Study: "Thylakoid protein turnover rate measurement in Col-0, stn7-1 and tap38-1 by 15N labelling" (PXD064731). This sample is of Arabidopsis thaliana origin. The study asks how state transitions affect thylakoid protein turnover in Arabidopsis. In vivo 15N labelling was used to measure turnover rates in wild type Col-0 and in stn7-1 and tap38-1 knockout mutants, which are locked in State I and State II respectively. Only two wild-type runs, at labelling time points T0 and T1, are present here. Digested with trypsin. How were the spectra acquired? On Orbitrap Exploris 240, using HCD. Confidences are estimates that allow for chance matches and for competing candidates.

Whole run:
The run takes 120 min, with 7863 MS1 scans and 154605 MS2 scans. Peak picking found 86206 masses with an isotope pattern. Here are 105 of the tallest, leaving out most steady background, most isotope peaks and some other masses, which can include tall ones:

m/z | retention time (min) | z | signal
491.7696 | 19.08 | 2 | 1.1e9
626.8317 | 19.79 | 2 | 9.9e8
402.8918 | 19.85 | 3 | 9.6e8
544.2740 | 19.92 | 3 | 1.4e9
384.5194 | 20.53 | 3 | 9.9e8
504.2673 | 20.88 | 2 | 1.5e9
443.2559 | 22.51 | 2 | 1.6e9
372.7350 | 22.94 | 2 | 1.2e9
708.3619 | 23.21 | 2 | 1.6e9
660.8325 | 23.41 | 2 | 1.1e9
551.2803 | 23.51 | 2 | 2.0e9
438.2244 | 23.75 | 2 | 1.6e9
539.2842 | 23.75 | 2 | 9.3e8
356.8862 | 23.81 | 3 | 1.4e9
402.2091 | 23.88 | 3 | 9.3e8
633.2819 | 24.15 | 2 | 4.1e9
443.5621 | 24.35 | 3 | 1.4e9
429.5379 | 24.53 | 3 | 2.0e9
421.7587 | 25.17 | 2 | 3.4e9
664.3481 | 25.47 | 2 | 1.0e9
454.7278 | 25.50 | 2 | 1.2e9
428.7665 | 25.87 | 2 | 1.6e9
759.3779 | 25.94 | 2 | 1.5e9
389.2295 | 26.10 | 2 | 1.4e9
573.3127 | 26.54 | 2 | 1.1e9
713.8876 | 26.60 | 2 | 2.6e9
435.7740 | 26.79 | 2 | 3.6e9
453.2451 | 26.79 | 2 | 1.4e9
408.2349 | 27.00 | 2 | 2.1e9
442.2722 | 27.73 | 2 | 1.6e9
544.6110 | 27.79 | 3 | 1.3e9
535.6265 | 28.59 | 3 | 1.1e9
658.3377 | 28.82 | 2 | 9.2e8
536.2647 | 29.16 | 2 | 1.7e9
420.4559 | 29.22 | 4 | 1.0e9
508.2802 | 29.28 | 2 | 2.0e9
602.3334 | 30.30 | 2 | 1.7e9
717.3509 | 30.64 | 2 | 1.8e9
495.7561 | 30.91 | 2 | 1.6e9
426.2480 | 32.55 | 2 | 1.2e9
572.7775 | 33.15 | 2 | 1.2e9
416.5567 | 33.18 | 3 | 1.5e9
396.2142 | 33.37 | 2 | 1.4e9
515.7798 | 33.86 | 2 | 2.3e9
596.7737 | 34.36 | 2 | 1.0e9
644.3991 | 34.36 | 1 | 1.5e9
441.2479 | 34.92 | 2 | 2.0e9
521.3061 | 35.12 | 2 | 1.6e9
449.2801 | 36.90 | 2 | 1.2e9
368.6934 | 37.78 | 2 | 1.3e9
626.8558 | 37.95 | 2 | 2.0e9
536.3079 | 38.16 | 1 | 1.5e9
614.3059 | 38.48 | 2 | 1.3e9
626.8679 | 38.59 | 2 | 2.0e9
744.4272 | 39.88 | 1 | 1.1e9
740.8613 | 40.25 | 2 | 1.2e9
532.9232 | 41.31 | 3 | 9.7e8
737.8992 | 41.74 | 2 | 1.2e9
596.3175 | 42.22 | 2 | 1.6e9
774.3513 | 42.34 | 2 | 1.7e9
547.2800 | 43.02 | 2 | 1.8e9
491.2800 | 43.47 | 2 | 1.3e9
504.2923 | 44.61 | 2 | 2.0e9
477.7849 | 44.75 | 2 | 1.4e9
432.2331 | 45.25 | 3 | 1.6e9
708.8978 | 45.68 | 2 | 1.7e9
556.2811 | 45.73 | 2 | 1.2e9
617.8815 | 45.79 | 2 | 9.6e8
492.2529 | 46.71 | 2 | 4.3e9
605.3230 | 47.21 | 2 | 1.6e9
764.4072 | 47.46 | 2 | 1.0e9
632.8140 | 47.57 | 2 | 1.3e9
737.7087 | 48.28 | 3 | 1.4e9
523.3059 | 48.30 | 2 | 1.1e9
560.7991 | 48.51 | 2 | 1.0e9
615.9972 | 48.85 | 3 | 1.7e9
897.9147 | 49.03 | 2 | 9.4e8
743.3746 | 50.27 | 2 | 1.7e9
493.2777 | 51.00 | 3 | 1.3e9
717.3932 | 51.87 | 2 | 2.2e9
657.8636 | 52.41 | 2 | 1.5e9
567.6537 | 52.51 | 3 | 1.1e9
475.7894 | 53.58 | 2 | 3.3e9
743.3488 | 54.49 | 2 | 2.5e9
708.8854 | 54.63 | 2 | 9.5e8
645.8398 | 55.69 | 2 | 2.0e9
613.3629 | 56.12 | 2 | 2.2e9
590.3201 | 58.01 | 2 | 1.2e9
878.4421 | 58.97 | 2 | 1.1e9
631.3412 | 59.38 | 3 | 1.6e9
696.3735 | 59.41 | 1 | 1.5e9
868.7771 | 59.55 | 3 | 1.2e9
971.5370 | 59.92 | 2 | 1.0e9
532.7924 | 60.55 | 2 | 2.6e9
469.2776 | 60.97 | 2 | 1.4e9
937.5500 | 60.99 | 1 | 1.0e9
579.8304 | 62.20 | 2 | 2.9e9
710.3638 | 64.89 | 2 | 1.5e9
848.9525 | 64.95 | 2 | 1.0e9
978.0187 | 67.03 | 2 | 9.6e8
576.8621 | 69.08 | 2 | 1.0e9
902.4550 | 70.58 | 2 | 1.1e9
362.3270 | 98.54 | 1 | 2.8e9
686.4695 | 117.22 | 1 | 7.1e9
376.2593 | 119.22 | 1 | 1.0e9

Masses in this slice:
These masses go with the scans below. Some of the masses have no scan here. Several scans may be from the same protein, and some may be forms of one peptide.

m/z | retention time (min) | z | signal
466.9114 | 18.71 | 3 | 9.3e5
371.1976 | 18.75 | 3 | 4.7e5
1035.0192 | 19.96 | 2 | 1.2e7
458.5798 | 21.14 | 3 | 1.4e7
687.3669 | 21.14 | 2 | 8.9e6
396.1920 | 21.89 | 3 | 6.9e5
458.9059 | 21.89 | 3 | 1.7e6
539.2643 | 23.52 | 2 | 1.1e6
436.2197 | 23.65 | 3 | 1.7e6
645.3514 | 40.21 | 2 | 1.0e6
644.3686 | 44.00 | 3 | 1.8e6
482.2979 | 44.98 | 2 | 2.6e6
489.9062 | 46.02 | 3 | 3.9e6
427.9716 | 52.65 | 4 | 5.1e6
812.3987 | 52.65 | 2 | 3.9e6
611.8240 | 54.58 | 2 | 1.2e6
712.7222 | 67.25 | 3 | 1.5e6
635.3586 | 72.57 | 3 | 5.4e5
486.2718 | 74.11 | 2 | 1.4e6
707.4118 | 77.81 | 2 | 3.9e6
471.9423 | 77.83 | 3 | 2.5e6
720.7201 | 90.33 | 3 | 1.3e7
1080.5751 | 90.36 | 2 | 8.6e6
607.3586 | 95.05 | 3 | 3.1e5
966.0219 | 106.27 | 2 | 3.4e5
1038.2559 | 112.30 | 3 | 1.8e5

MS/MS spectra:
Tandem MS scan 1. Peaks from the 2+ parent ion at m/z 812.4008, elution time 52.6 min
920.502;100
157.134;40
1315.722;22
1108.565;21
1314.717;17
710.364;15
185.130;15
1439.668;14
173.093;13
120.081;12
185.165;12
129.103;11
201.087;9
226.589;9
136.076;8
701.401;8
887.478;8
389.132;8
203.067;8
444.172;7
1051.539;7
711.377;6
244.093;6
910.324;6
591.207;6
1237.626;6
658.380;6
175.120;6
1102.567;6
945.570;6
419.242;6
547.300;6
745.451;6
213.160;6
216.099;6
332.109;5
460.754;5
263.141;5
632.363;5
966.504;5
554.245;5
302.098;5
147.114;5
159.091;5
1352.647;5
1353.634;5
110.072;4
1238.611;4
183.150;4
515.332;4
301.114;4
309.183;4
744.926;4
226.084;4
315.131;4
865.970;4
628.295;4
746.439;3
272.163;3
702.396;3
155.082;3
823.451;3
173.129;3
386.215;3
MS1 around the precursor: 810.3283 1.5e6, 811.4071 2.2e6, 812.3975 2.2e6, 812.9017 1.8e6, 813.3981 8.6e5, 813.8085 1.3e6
Peptide: AISDEGMPIYQRPF (99%)
Protein: Chaperone protein dnaJ 3 (ATJ3, Q94AW8) (or a close relative)
Peaks accounted for:
120.081: immonium F
136.076: immonium Y
157.134: a2
185.130: b2
203.067: int SD
263.141: y2
272.163: b3
302.098: int DEG
332.109: int SDE
389.132: int SDEG
419.242: y3
460.754: y7^2
547.300: y4
710.364: y5
823.451: y6
920.502: y7
1051.539: y8
1108.565: y9
1237.626: y10
1352.647: y11
1439.668: y12

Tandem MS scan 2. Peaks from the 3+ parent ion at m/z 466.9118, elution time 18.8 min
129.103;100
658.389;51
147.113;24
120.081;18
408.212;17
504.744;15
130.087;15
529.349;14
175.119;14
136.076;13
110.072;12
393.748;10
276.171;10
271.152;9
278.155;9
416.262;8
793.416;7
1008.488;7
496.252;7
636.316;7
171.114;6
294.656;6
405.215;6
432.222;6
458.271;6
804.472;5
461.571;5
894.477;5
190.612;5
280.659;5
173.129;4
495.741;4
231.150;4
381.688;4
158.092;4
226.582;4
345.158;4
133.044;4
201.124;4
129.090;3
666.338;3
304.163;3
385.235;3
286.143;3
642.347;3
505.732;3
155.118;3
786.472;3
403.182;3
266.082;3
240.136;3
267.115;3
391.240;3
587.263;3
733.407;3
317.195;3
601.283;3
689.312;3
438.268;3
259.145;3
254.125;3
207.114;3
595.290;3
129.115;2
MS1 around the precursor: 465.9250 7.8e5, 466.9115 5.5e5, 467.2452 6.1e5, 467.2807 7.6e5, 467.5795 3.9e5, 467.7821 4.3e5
Peptide: NRHPTSSLDIMK (99%)
Protein: Sucrose-phosphate synthase 4 (SPS4, F4JLK2)
Peaks accounted for:
110.072: immonium H
129.103: y1-H2O
129.115: immonium R
130.087: y1-NH3
147.113: y1
254.125: b2-NH3
271.152: b2
278.155: y2
286.143: int PTS
294.656: b5-H2O^2
381.688: b7-H2O^2
391.240: y3
403.182: int SSLD
408.212: b3
495.741: b9-H2O^2
504.744: b9^2
601.283: int PTSSLD
793.416: y7
1008.488: b9
Another precursor seems to contribute: FKEIVAAR [z=2] - y1 175.119, b2 276.171, y3 317.195, b3 405.215, y4 416.262, y5 529.349, y6 658.389

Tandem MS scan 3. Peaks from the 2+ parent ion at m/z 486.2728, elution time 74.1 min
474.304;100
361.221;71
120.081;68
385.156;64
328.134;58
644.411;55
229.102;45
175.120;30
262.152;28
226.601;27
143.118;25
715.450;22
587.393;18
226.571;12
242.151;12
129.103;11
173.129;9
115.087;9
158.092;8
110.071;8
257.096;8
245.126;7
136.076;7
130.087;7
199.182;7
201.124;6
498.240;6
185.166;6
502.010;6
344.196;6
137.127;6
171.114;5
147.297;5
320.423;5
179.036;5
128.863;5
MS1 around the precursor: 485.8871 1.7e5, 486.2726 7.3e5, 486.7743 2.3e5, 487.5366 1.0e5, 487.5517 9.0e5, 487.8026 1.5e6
Peptide: C[+39.9949]LAGLIVSR (75%)
Protein: Cullin-associated NEDD8-dissociated protein 1 (CAND1, Q8L5Y6), if the peptide is right
Peaks accounted for:
143.118: int GL-CO
158.092: y1-NH3
171.114: int GL
175.120: y1
229.102: a2
242.151: int LAG
245.126: y2-NH3
257.096: b2
262.152: y2
328.134: b3
344.196: y3-NH3
361.221: y3
385.156: b4
474.304: y4
498.240: b5
587.393: y5
644.411: y6
715.450: y7

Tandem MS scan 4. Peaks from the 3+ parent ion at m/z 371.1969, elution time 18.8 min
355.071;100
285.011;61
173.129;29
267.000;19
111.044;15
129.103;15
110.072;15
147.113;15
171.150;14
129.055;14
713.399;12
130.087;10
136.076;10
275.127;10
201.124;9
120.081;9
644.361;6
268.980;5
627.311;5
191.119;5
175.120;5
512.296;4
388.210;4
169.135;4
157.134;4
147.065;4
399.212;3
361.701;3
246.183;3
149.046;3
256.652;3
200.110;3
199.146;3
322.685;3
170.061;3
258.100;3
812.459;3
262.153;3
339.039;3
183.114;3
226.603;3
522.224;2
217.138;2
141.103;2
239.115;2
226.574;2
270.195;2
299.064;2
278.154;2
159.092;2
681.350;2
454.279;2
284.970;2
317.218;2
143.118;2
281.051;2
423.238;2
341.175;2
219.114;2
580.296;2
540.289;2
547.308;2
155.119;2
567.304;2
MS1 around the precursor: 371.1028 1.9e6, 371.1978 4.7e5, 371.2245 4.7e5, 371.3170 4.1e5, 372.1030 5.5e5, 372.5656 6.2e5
Peptide: HHLPSYMVK (90%)
Protein: CLIP-associated protein (CLASP, Q8RWY6)
Peaks accounted for:
110.072: immonium H
129.103: y1-H2O
130.087: y1-NH3
136.076: immonium Y
147.113: y1
246.183: y2
275.127: b2
388.210: b3
540.289: y4

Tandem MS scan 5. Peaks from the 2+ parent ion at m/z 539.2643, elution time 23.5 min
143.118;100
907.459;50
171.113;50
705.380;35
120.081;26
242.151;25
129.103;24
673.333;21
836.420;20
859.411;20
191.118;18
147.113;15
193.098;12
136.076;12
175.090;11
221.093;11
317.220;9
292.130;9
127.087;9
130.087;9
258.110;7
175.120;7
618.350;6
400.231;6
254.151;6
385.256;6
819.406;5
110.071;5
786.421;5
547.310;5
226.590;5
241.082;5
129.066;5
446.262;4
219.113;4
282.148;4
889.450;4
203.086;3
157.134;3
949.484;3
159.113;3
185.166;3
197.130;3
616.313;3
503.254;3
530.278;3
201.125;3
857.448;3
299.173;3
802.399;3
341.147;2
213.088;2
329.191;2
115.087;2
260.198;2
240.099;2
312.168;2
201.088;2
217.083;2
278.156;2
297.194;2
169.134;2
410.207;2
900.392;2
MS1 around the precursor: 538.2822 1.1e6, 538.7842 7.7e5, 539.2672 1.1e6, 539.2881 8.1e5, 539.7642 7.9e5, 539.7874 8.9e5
Peptide: AFGEC[+57.0215]QPLR (60%)
Protein: Sucrose-phosphate synthase 4 (SPS4, F4JLK2), if the peptide is right
Peaks accounted for:
120.081: immonium F
175.120: y1
191.118: a2
219.113: b2
385.256: y3
859.411: y7

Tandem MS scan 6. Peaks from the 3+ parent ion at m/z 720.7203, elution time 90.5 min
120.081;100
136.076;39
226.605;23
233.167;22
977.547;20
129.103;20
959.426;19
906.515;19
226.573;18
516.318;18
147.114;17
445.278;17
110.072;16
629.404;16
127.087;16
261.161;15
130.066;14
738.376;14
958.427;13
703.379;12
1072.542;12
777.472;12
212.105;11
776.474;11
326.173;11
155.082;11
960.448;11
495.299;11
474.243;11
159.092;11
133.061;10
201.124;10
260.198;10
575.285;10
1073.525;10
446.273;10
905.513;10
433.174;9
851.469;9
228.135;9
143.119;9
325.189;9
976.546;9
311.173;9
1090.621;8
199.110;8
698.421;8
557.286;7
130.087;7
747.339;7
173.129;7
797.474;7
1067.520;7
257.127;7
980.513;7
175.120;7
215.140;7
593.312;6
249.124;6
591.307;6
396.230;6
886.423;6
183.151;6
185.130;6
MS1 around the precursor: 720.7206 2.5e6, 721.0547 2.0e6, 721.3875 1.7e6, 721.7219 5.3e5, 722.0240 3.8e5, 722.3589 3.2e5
Peptide: ISNPYGDPNILAEFIAGQLK (99%)
Protein: Small ribosomal subunit protein uS3c (rps3, P56798)
Peaks accounted for:
120.081: immonium F
129.103: y1-H2O
130.087: y1-NH3
136.076: immonium Y
147.114: y1
173.129: a2
201.124: b2
257.127: int AGQ
260.198: y2
325.189: int PNI
433.174: int PYGD
445.278: y4
516.318: y5
575.285: b5
629.404: y6
747.339: b7
776.474: y7
905.513: y8
958.427: b9
976.546: y9
980.513: y18^2

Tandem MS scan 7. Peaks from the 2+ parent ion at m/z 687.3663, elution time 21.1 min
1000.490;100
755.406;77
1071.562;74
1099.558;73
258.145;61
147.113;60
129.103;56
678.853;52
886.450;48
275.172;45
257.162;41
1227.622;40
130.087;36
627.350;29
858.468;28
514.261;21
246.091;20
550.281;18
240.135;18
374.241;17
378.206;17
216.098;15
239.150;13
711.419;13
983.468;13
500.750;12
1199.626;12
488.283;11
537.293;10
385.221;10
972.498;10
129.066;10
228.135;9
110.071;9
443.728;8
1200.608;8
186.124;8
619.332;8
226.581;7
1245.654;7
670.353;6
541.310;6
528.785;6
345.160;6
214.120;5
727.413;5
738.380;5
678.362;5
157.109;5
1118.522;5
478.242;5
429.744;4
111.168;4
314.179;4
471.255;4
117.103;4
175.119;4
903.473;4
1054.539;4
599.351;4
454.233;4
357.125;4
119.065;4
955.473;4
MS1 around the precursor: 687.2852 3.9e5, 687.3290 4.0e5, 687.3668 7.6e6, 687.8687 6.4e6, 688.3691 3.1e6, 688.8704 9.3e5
Peptide: RVEELQMNVQK (99%)
Protein: Small ribosomal subunit protein uS3c (rps3, P56798)
Peaks accounted for:
129.103: y1-H2O
130.087: y1-NH3
147.113: y1
186.124: int NV-CO
214.120: int NV
228.135: int VQ
239.150: b2-NH3
246.091: int MN
257.162: y2-H2O
258.145: y2-NH3
275.172: y2
314.179: b5^2
345.160: int MNV
374.241: y3
378.206: b6^2
385.221: b3
443.728: b7^2
471.255: y4-NH3
488.283: y4
500.750: b8^2
514.261: b4
550.281: b9^2
599.351: a5
619.332: y5
627.350: b5
678.362: parent-H2O^2
678.853: parent-NH3^2
727.413: a6
738.380: b6-NH3
755.406: b6
886.450: b7
972.498: a8
983.468: b8-NH3
1000.490: b8
1071.562: a9
1099.558: b9
1199.626: y10-H2O
1200.608: y10-NH3
1227.622: b10

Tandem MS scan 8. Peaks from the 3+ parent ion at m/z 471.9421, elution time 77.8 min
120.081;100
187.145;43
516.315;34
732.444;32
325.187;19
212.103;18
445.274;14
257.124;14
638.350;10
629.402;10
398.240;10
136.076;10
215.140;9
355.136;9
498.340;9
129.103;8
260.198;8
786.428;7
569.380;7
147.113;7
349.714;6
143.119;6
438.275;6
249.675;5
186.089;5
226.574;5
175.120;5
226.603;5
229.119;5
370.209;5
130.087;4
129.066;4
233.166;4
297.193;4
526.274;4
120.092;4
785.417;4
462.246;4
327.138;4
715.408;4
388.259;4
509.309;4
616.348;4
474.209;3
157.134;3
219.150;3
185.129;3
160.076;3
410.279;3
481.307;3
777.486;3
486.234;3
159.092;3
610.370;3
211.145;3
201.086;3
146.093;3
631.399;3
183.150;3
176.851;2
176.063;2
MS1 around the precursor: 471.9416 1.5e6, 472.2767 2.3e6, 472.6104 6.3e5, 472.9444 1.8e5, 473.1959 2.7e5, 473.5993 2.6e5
Relative to scan 6, this peptide measures about 746.33 Da lighter. The peaks in common include scan 6's y1, y2, y4, y5 and y6.
Peptide: PNILAEFIAGQLK (99%)
Protein: Small ribosomal subunit protein uS3c (rps3, P56798)
Peaks accounted for:
120.081: immonium F
129.066: int AG
129.103: y1-H2O
130.087: y1-NH3
147.113: y1
157.134: int LA-CO
185.129: int LA
186.089: int GQ
201.086: int AE
212.103: b2
257.124: int AGQ
260.198: y2
297.193: a3
325.187: b3
370.209: int IAGQ
388.259: y3
410.279: a4
438.275: b4
445.274: y4
509.309: b5
516.315: y5
629.402: y6
638.350: b6
785.417: b7

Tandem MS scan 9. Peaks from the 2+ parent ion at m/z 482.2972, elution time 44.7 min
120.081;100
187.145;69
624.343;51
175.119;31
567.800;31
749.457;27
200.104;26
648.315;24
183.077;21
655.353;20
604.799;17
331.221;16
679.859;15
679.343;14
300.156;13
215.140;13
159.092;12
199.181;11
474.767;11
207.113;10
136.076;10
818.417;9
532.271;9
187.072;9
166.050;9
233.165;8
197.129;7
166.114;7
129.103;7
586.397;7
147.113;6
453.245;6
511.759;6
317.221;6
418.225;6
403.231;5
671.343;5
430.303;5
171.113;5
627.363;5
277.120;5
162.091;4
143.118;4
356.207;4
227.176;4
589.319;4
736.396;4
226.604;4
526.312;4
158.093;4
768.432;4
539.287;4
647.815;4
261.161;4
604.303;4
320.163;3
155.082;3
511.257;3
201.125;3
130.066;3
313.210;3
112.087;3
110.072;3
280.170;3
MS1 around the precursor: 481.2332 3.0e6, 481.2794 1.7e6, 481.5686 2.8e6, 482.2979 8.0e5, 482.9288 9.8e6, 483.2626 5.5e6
Peptide: TIYGVLGIK (75%)
Protein: Small ribosomal subunit protein uS3c (rps3, P56798), if the peptide is right
Peaks accounted for:
129.103: y1-H2O
136.076: immonium Y
147.113: y1
187.145: a2
197.129: b2-H2O
215.140: b2
317.221: y3
430.303: y4
586.397: y6
749.457: y7

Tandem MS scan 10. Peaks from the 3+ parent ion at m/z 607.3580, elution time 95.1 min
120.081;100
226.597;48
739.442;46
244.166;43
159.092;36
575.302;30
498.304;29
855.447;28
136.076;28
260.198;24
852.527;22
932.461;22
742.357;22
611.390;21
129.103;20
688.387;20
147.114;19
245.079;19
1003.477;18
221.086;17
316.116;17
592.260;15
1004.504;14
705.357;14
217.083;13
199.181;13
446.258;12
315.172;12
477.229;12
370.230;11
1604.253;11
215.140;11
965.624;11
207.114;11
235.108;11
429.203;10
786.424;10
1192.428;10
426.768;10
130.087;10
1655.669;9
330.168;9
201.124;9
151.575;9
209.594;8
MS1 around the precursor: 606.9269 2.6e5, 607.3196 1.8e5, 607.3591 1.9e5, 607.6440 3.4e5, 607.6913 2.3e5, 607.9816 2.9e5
Peptide: RIDLIQIIIYMGFPK (99%)
Protein: Small ribosomal subunit protein uS3c (rps3, P56798)
Peaks accounted for:
120.081: immonium F
129.103: y1-H2O
130.087: y1-NH3
136.076: immonium Y
147.114: y1
244.166: y2
370.230: b6^2
426.768: b7^2
498.304: b4
611.390: b5
739.442: b6
742.357: y6
852.527: b7
855.447: y7
965.624: b8
Another precursor seems to contribute: LDFSEILADEIEADLK [z=3] - y2 260.198, y4 446.258, y5 575.302, b5 592.260, y6 688.387, y8 932.461

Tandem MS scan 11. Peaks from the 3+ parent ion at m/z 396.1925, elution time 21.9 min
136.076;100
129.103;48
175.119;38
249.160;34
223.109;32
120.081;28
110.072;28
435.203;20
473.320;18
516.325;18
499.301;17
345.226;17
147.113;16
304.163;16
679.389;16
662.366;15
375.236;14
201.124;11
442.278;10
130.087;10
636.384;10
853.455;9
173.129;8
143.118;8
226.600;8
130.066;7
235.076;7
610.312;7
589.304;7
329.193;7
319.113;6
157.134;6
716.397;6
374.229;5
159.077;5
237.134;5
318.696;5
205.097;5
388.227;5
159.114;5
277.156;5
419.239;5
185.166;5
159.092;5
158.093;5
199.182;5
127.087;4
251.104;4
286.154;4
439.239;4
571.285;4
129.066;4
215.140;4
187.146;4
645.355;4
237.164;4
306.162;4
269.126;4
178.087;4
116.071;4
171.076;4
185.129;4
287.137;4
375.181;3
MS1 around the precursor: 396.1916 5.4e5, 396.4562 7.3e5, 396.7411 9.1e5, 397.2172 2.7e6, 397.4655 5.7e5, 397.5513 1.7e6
Peptide: KPFESYMER (95%)
Protein: CLIP-associated protein (CLASP, Q8RWY6)
Peaks accounted for:
120.081: immonium F
136.076: immonium Y
158.093: y1-NH3
175.119: y1
286.154: y2-H2O
287.137: y2-NH3
304.163: y2
345.226: a3
435.203: y3
571.285: b5-H2O
589.304: b5

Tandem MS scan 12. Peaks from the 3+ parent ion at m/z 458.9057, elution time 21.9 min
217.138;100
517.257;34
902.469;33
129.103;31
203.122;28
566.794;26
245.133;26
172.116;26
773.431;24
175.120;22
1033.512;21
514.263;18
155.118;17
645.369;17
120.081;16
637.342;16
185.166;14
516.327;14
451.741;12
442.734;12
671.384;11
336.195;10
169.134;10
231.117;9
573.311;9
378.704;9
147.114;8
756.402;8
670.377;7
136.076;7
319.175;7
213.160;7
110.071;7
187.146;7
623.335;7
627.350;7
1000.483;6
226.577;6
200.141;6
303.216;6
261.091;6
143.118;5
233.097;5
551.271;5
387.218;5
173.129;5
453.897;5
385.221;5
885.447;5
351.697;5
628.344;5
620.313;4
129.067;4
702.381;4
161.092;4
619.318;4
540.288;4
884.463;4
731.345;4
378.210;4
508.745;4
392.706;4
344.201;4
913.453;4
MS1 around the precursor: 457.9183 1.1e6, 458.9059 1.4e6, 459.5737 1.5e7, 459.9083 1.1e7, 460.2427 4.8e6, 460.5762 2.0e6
Against scan 7, the neutral mass is about 0.98 Da heavier. The peaks in common include scan 7's b3, b4, b5, b6^2, b8 and y1. Moved by the same mass: scan 7's y5 to 620.313.
Peptide: RVEELQMNVQ[+0.9840]K (50%); alternatively RVEELQMN[+0.9840]VQK (15%); alternatively RVEELQ[+0.9840]MNVQK (10%)
The fragments leave the site open.
Protein: Small ribosomal subunit protein uS3c (rps3, P56798), if the peptide is right
Peaks accounted for (top candidate):
120.081: b2-NH3^2
129.103: y1-H2O
147.114: y1
245.133: y4^2
378.210: b6^2
385.221: b3
514.263: b4
551.271: y9-H2O^2
620.313: y5
627.350: b5
731.345: y6-NH3
1000.483: b8

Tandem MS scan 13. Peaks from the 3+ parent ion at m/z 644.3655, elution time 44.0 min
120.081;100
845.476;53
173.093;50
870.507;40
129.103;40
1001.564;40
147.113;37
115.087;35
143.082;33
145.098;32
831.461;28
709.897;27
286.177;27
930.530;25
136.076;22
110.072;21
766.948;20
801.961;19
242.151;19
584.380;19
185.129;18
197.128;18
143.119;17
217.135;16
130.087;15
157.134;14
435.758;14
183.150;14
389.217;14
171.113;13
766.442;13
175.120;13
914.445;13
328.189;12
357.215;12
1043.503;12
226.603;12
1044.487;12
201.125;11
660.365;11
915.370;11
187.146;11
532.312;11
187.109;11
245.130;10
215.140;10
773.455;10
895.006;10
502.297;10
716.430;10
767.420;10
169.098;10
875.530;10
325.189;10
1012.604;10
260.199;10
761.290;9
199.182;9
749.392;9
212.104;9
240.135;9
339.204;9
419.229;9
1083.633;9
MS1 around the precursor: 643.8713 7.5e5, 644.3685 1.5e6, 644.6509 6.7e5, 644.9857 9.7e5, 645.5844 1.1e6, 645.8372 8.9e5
Peptide: AAVSALSTFAHYKPNLIK (99%)
Protein: Cullin-associated NEDD8-dissociated protein 1 (CAND1, Q8L5Y6)
Peaks accounted for:
110.072: immonium H
115.087: a2
120.081: immonium F
129.103: y1-H2O
130.087: y1-NH3
136.076: immonium Y
143.082: b2
143.119: int AV-CO
147.113: y1
157.134: int AL-CO
169.098: int VS-H2O
171.113: int AV
185.129: int AL
187.109: int VS
187.146: y3^2
201.125: int LS
212.104: int PN
242.151: b3
260.199: y2
325.189: int PNL
584.380: y5
709.897: y12^2
766.442: y13^2
766.948: y13^2+i
801.961: y14^2
845.476: y15^2
875.530: y7
895.006: y16^2
930.530: y17^2
1012.604: y8
1083.633: y9

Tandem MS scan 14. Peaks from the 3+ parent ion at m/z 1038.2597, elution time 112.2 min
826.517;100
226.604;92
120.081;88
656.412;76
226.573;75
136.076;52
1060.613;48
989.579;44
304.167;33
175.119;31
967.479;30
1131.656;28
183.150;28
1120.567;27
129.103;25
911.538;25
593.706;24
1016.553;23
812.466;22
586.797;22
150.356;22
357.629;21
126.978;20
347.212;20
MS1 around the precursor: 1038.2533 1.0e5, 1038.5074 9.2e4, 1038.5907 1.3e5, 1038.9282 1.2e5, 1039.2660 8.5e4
Peptide: GVFINPALVEPFGLTLIEAAAYGLPIVATR (90%)
Protein: Sucrose-phosphate synthase 4 (SPS4, F4JLK2)
Peaks accounted for:
120.081: immonium F
129.103: a2
136.076: immonium Y
175.119: y1
304.167: b3
656.412: y6
812.466: b8
826.517: y8
911.538: b9
989.579: y9
1060.613: y10
1131.656: y11

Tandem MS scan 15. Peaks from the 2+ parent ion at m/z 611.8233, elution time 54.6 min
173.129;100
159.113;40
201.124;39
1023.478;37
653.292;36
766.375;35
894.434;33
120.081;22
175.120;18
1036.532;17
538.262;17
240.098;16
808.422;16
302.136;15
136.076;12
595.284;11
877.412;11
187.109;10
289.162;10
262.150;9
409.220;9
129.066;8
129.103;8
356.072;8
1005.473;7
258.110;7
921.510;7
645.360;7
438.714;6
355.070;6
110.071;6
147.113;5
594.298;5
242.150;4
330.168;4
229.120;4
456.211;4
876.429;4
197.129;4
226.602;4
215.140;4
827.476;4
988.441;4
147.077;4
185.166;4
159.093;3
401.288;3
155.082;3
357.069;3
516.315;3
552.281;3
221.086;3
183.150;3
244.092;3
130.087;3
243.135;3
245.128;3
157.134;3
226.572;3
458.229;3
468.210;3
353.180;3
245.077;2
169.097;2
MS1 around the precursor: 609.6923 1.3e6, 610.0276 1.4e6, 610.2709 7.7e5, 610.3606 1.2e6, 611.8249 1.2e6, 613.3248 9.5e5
Peptide: SVDLYEDLIR (99%)
Protein: CLIP-associated protein (CLASP, Q8RWY6)
Peaks accounted for:
136.076: immonium Y
159.113: a2
169.097: b2-H2O
175.120: y1
187.109: b2
302.136: b3
401.288: y3
516.315: y4
645.360: y5
808.422: y6
921.510: y7
1036.532: y8

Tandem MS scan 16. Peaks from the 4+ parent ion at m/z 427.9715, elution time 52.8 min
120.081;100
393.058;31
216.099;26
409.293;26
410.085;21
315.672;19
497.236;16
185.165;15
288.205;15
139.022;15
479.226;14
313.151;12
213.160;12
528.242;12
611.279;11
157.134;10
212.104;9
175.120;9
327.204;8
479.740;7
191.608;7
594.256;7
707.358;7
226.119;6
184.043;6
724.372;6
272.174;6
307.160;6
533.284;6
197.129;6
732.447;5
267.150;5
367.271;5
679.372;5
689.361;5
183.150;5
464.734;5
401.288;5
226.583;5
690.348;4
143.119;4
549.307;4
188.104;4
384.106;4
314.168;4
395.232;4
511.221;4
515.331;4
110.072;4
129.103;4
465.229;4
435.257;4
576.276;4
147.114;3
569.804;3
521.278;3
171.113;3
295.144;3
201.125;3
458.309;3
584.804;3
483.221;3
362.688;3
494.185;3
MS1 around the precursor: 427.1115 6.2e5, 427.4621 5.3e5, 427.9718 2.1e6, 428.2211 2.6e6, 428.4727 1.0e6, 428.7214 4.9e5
Peptide: no peptide assigned

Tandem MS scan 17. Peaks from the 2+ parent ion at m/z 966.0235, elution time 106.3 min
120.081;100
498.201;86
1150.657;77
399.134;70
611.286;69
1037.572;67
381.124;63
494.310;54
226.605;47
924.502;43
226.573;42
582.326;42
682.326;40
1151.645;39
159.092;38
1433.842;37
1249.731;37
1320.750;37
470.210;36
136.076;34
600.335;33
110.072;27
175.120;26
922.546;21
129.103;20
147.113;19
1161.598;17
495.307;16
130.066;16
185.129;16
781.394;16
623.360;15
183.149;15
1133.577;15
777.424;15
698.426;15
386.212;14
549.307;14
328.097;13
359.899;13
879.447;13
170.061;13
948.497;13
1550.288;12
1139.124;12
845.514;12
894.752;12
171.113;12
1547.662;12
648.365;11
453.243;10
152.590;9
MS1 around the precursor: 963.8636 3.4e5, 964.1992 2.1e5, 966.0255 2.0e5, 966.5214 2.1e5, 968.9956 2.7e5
Peptide: C[+39.9949]PSAVLAVLDSLVEPLHK (70%)
Protein: Cullin-associated NEDD8-dissociated protein 1 (CAND1, Q8L5Y6), if the peptide is right
Peaks accounted for:
110.072: immonium H
129.103: y1-H2O
147.113: y1
171.113: int AV
185.129: int LA
328.097: b3
381.124: b4-H2O
399.134: b4
470.210: a5
494.310: y4
498.201: b5
611.286: b6
623.360: y5
682.326: b7
781.394: b8
922.546: y8
1037.572: y9
1150.657: y10
1249.731: y11
1320.750: y12
1433.842: y13

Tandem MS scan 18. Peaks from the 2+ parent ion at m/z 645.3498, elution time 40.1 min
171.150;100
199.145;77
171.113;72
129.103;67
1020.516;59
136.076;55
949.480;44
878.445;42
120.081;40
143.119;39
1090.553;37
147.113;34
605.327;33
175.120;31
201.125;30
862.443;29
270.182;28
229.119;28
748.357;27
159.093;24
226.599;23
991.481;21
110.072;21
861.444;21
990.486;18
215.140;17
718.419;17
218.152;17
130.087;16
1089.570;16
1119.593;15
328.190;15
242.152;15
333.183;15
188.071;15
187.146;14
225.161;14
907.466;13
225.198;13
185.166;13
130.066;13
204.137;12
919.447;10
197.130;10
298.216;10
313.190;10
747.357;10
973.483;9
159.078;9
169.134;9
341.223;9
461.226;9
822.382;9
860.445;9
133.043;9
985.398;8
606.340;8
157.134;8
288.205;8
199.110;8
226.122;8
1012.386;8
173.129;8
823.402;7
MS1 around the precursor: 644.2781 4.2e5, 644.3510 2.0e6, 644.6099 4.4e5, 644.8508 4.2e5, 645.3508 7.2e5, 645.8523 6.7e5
Peptide: VAVAAC[+57.0215]ISEITR (99%)
Protein: Sister chromatid cohesion protein PDS5 homolog C (PDS5C, Q8GUP3)
Peaks accounted for:
133.043: immonium C(cam)
143.119: a2
171.113: b2
175.120: y1
242.152: int AVA
270.182: b3
313.190: int AVAA
341.223: b4
605.327: y5
718.419: y6
878.445: y7
949.480: y8
1020.516: y9
1119.593: y10

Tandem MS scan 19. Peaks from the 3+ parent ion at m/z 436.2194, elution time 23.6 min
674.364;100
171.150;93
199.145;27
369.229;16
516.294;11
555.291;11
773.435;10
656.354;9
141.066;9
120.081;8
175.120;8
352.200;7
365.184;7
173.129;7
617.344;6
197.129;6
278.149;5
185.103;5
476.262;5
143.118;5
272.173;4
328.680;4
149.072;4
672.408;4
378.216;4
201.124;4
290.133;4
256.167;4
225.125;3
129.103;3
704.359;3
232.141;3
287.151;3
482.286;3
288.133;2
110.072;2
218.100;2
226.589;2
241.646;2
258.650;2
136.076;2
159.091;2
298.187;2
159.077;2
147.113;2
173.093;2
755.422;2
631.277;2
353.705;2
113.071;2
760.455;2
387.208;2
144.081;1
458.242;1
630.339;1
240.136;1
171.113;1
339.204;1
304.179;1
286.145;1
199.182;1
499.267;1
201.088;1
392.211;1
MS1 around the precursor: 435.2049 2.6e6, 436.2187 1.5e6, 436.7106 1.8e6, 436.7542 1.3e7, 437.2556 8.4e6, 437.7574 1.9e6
Peptide: no confident match

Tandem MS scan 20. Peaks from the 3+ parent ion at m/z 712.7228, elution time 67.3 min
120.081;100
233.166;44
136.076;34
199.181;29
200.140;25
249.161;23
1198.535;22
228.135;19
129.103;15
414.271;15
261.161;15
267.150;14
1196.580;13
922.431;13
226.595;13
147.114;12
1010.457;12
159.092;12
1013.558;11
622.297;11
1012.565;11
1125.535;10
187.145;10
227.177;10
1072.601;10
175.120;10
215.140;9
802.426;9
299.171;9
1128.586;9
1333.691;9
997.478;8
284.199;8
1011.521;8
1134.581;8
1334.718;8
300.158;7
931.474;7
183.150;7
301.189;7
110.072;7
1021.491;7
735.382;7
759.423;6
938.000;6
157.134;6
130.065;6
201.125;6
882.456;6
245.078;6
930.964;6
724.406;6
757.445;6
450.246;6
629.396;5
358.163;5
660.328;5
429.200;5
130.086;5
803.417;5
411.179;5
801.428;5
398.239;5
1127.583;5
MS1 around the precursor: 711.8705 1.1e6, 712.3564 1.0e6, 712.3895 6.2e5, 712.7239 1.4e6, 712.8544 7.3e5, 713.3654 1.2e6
Peptide: LFEDLAINFSDLQSKPGLK picked at isotope +1 (99%)
Protein: Probable galacturonosyltransferase 9 (GAUT9, Q9FWA4)
Peaks accounted for:
120.081: immonium F
129.103: y1-H2O
130.086: y1-NH3
147.114: y1
233.166: a2
261.161: b2
299.171: int AIN
300.158: int DLA
358.163: int EDL
414.271: y4
429.200: int EDLA
629.396: y6
757.445: y7
759.423: y14^2
802.426: b7
938.000: y17^2
1011.521: y18^2
1072.601: y10
1333.691: y12

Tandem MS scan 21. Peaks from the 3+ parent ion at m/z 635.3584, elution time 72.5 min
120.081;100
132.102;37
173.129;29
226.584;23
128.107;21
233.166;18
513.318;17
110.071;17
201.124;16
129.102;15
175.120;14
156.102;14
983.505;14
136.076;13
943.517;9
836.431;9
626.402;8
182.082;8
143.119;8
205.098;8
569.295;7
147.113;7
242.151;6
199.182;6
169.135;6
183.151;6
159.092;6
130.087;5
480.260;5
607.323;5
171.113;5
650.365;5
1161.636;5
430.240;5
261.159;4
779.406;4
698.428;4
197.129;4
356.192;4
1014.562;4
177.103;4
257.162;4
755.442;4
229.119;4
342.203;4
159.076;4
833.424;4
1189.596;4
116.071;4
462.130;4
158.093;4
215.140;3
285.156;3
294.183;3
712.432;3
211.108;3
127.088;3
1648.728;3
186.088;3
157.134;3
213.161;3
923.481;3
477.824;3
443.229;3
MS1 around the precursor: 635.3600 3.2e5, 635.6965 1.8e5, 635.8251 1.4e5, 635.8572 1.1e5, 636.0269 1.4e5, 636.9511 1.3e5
Peptide: TVTSAIGLFASTELPLQR (90%)
Protein: CLIP-associated protein (CLASP, Q8RWY6)
Peaks accounted for:
120.081: immonium F
158.093: y1-NH3
173.129: a2
175.120: y1
201.124: b2
242.151: int AIG
257.162: y4^2
513.318: y4
626.402: y5
755.442: y6
943.517: y8
1014.562: y9
1161.636: y10

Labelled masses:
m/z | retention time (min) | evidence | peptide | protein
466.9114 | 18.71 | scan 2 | NRHPTSSLDIMK | SPS4
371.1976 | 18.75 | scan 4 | HHLPSYMVK | CLASP
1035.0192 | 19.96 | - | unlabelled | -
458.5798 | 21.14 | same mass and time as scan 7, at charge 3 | RVEELQMNVQK | rps3
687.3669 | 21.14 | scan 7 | RVEELQMNVQK | rps3
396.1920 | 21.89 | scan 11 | KPFESYMER | CLASP
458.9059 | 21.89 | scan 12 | RVEELQMNVQ[+0.9840]K (uncertain) | rps3, if the peptide is right
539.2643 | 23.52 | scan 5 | AFGEC[+57.0215]QPLR (uncertain) | SPS4, if the peptide is right
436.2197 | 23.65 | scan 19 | unlabelled | -
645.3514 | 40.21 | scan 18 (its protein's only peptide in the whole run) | VAVAAC[+57.0215]ISEITR | PDS5C (rests on one peptide)
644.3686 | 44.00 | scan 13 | AAVSALSTFAHYKPNLIK | CAND1
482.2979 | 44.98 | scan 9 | TIYGVLGIK (uncertain) | rps3, if the peptide is right
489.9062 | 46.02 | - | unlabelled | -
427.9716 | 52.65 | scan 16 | unlabelled | -
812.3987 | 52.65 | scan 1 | AISDEGMPIYQRPF | ATJ3 (or a close relative)
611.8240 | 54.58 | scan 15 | SVDLYEDLIR | CLASP
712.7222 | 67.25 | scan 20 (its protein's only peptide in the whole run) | LFEDLAINFSDLQSKPGLK picked at isotope +1 | GAUT9 (rests on one peptide)
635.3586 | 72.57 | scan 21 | TVTSAIGLFASTELPLQR | CLASP
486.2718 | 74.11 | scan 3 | C[+39.9949]LAGLIVSR (uncertain) | CAND1, if the peptide is right
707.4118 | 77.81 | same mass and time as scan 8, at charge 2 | PNILAEFIAGQLK | rps3
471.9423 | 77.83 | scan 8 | PNILAEFIAGQLK | rps3
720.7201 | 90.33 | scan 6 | ISNPYGDPNILAEFIAGQLK | rps3
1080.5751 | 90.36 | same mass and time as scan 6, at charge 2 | ISNPYGDPNILAEFIAGQLK | rps3
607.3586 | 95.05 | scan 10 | RIDLIQIIIYMGFPK | rps3
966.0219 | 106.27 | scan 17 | C[+39.9949]PSAVLAVLDSLVEPLHK (uncertain) | CAND1, if the peptide is right
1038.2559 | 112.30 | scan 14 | GVFINPALVEPFGLTLIEAAAYGLPIVATR | SPS4

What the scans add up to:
- Scans 2 and 14: 2 peptides of Sucrose-phosphate synthase 4 (SPS4, F4JLK2). These scans cover residues 597-626 and 697-708 of its 1050 residues. Scan 5 may belong here too.
- Scans 4, 11, 15 and 21: 4 peptides of CLIP-associated protein (CLASP, Q8RWY6). These scans cover residues 141-158, 201-209, 447-456 and 869-877 of its 1439 residues.
- Scans 6, 7, 8 and 10: 4 peptides of Small ribosomal subunit protein uS3c (rps3, P56798). These scans cover residues 68-82, 91-101 and 117-136 of its 218 residues. Scans 9 and 12 may belong here too.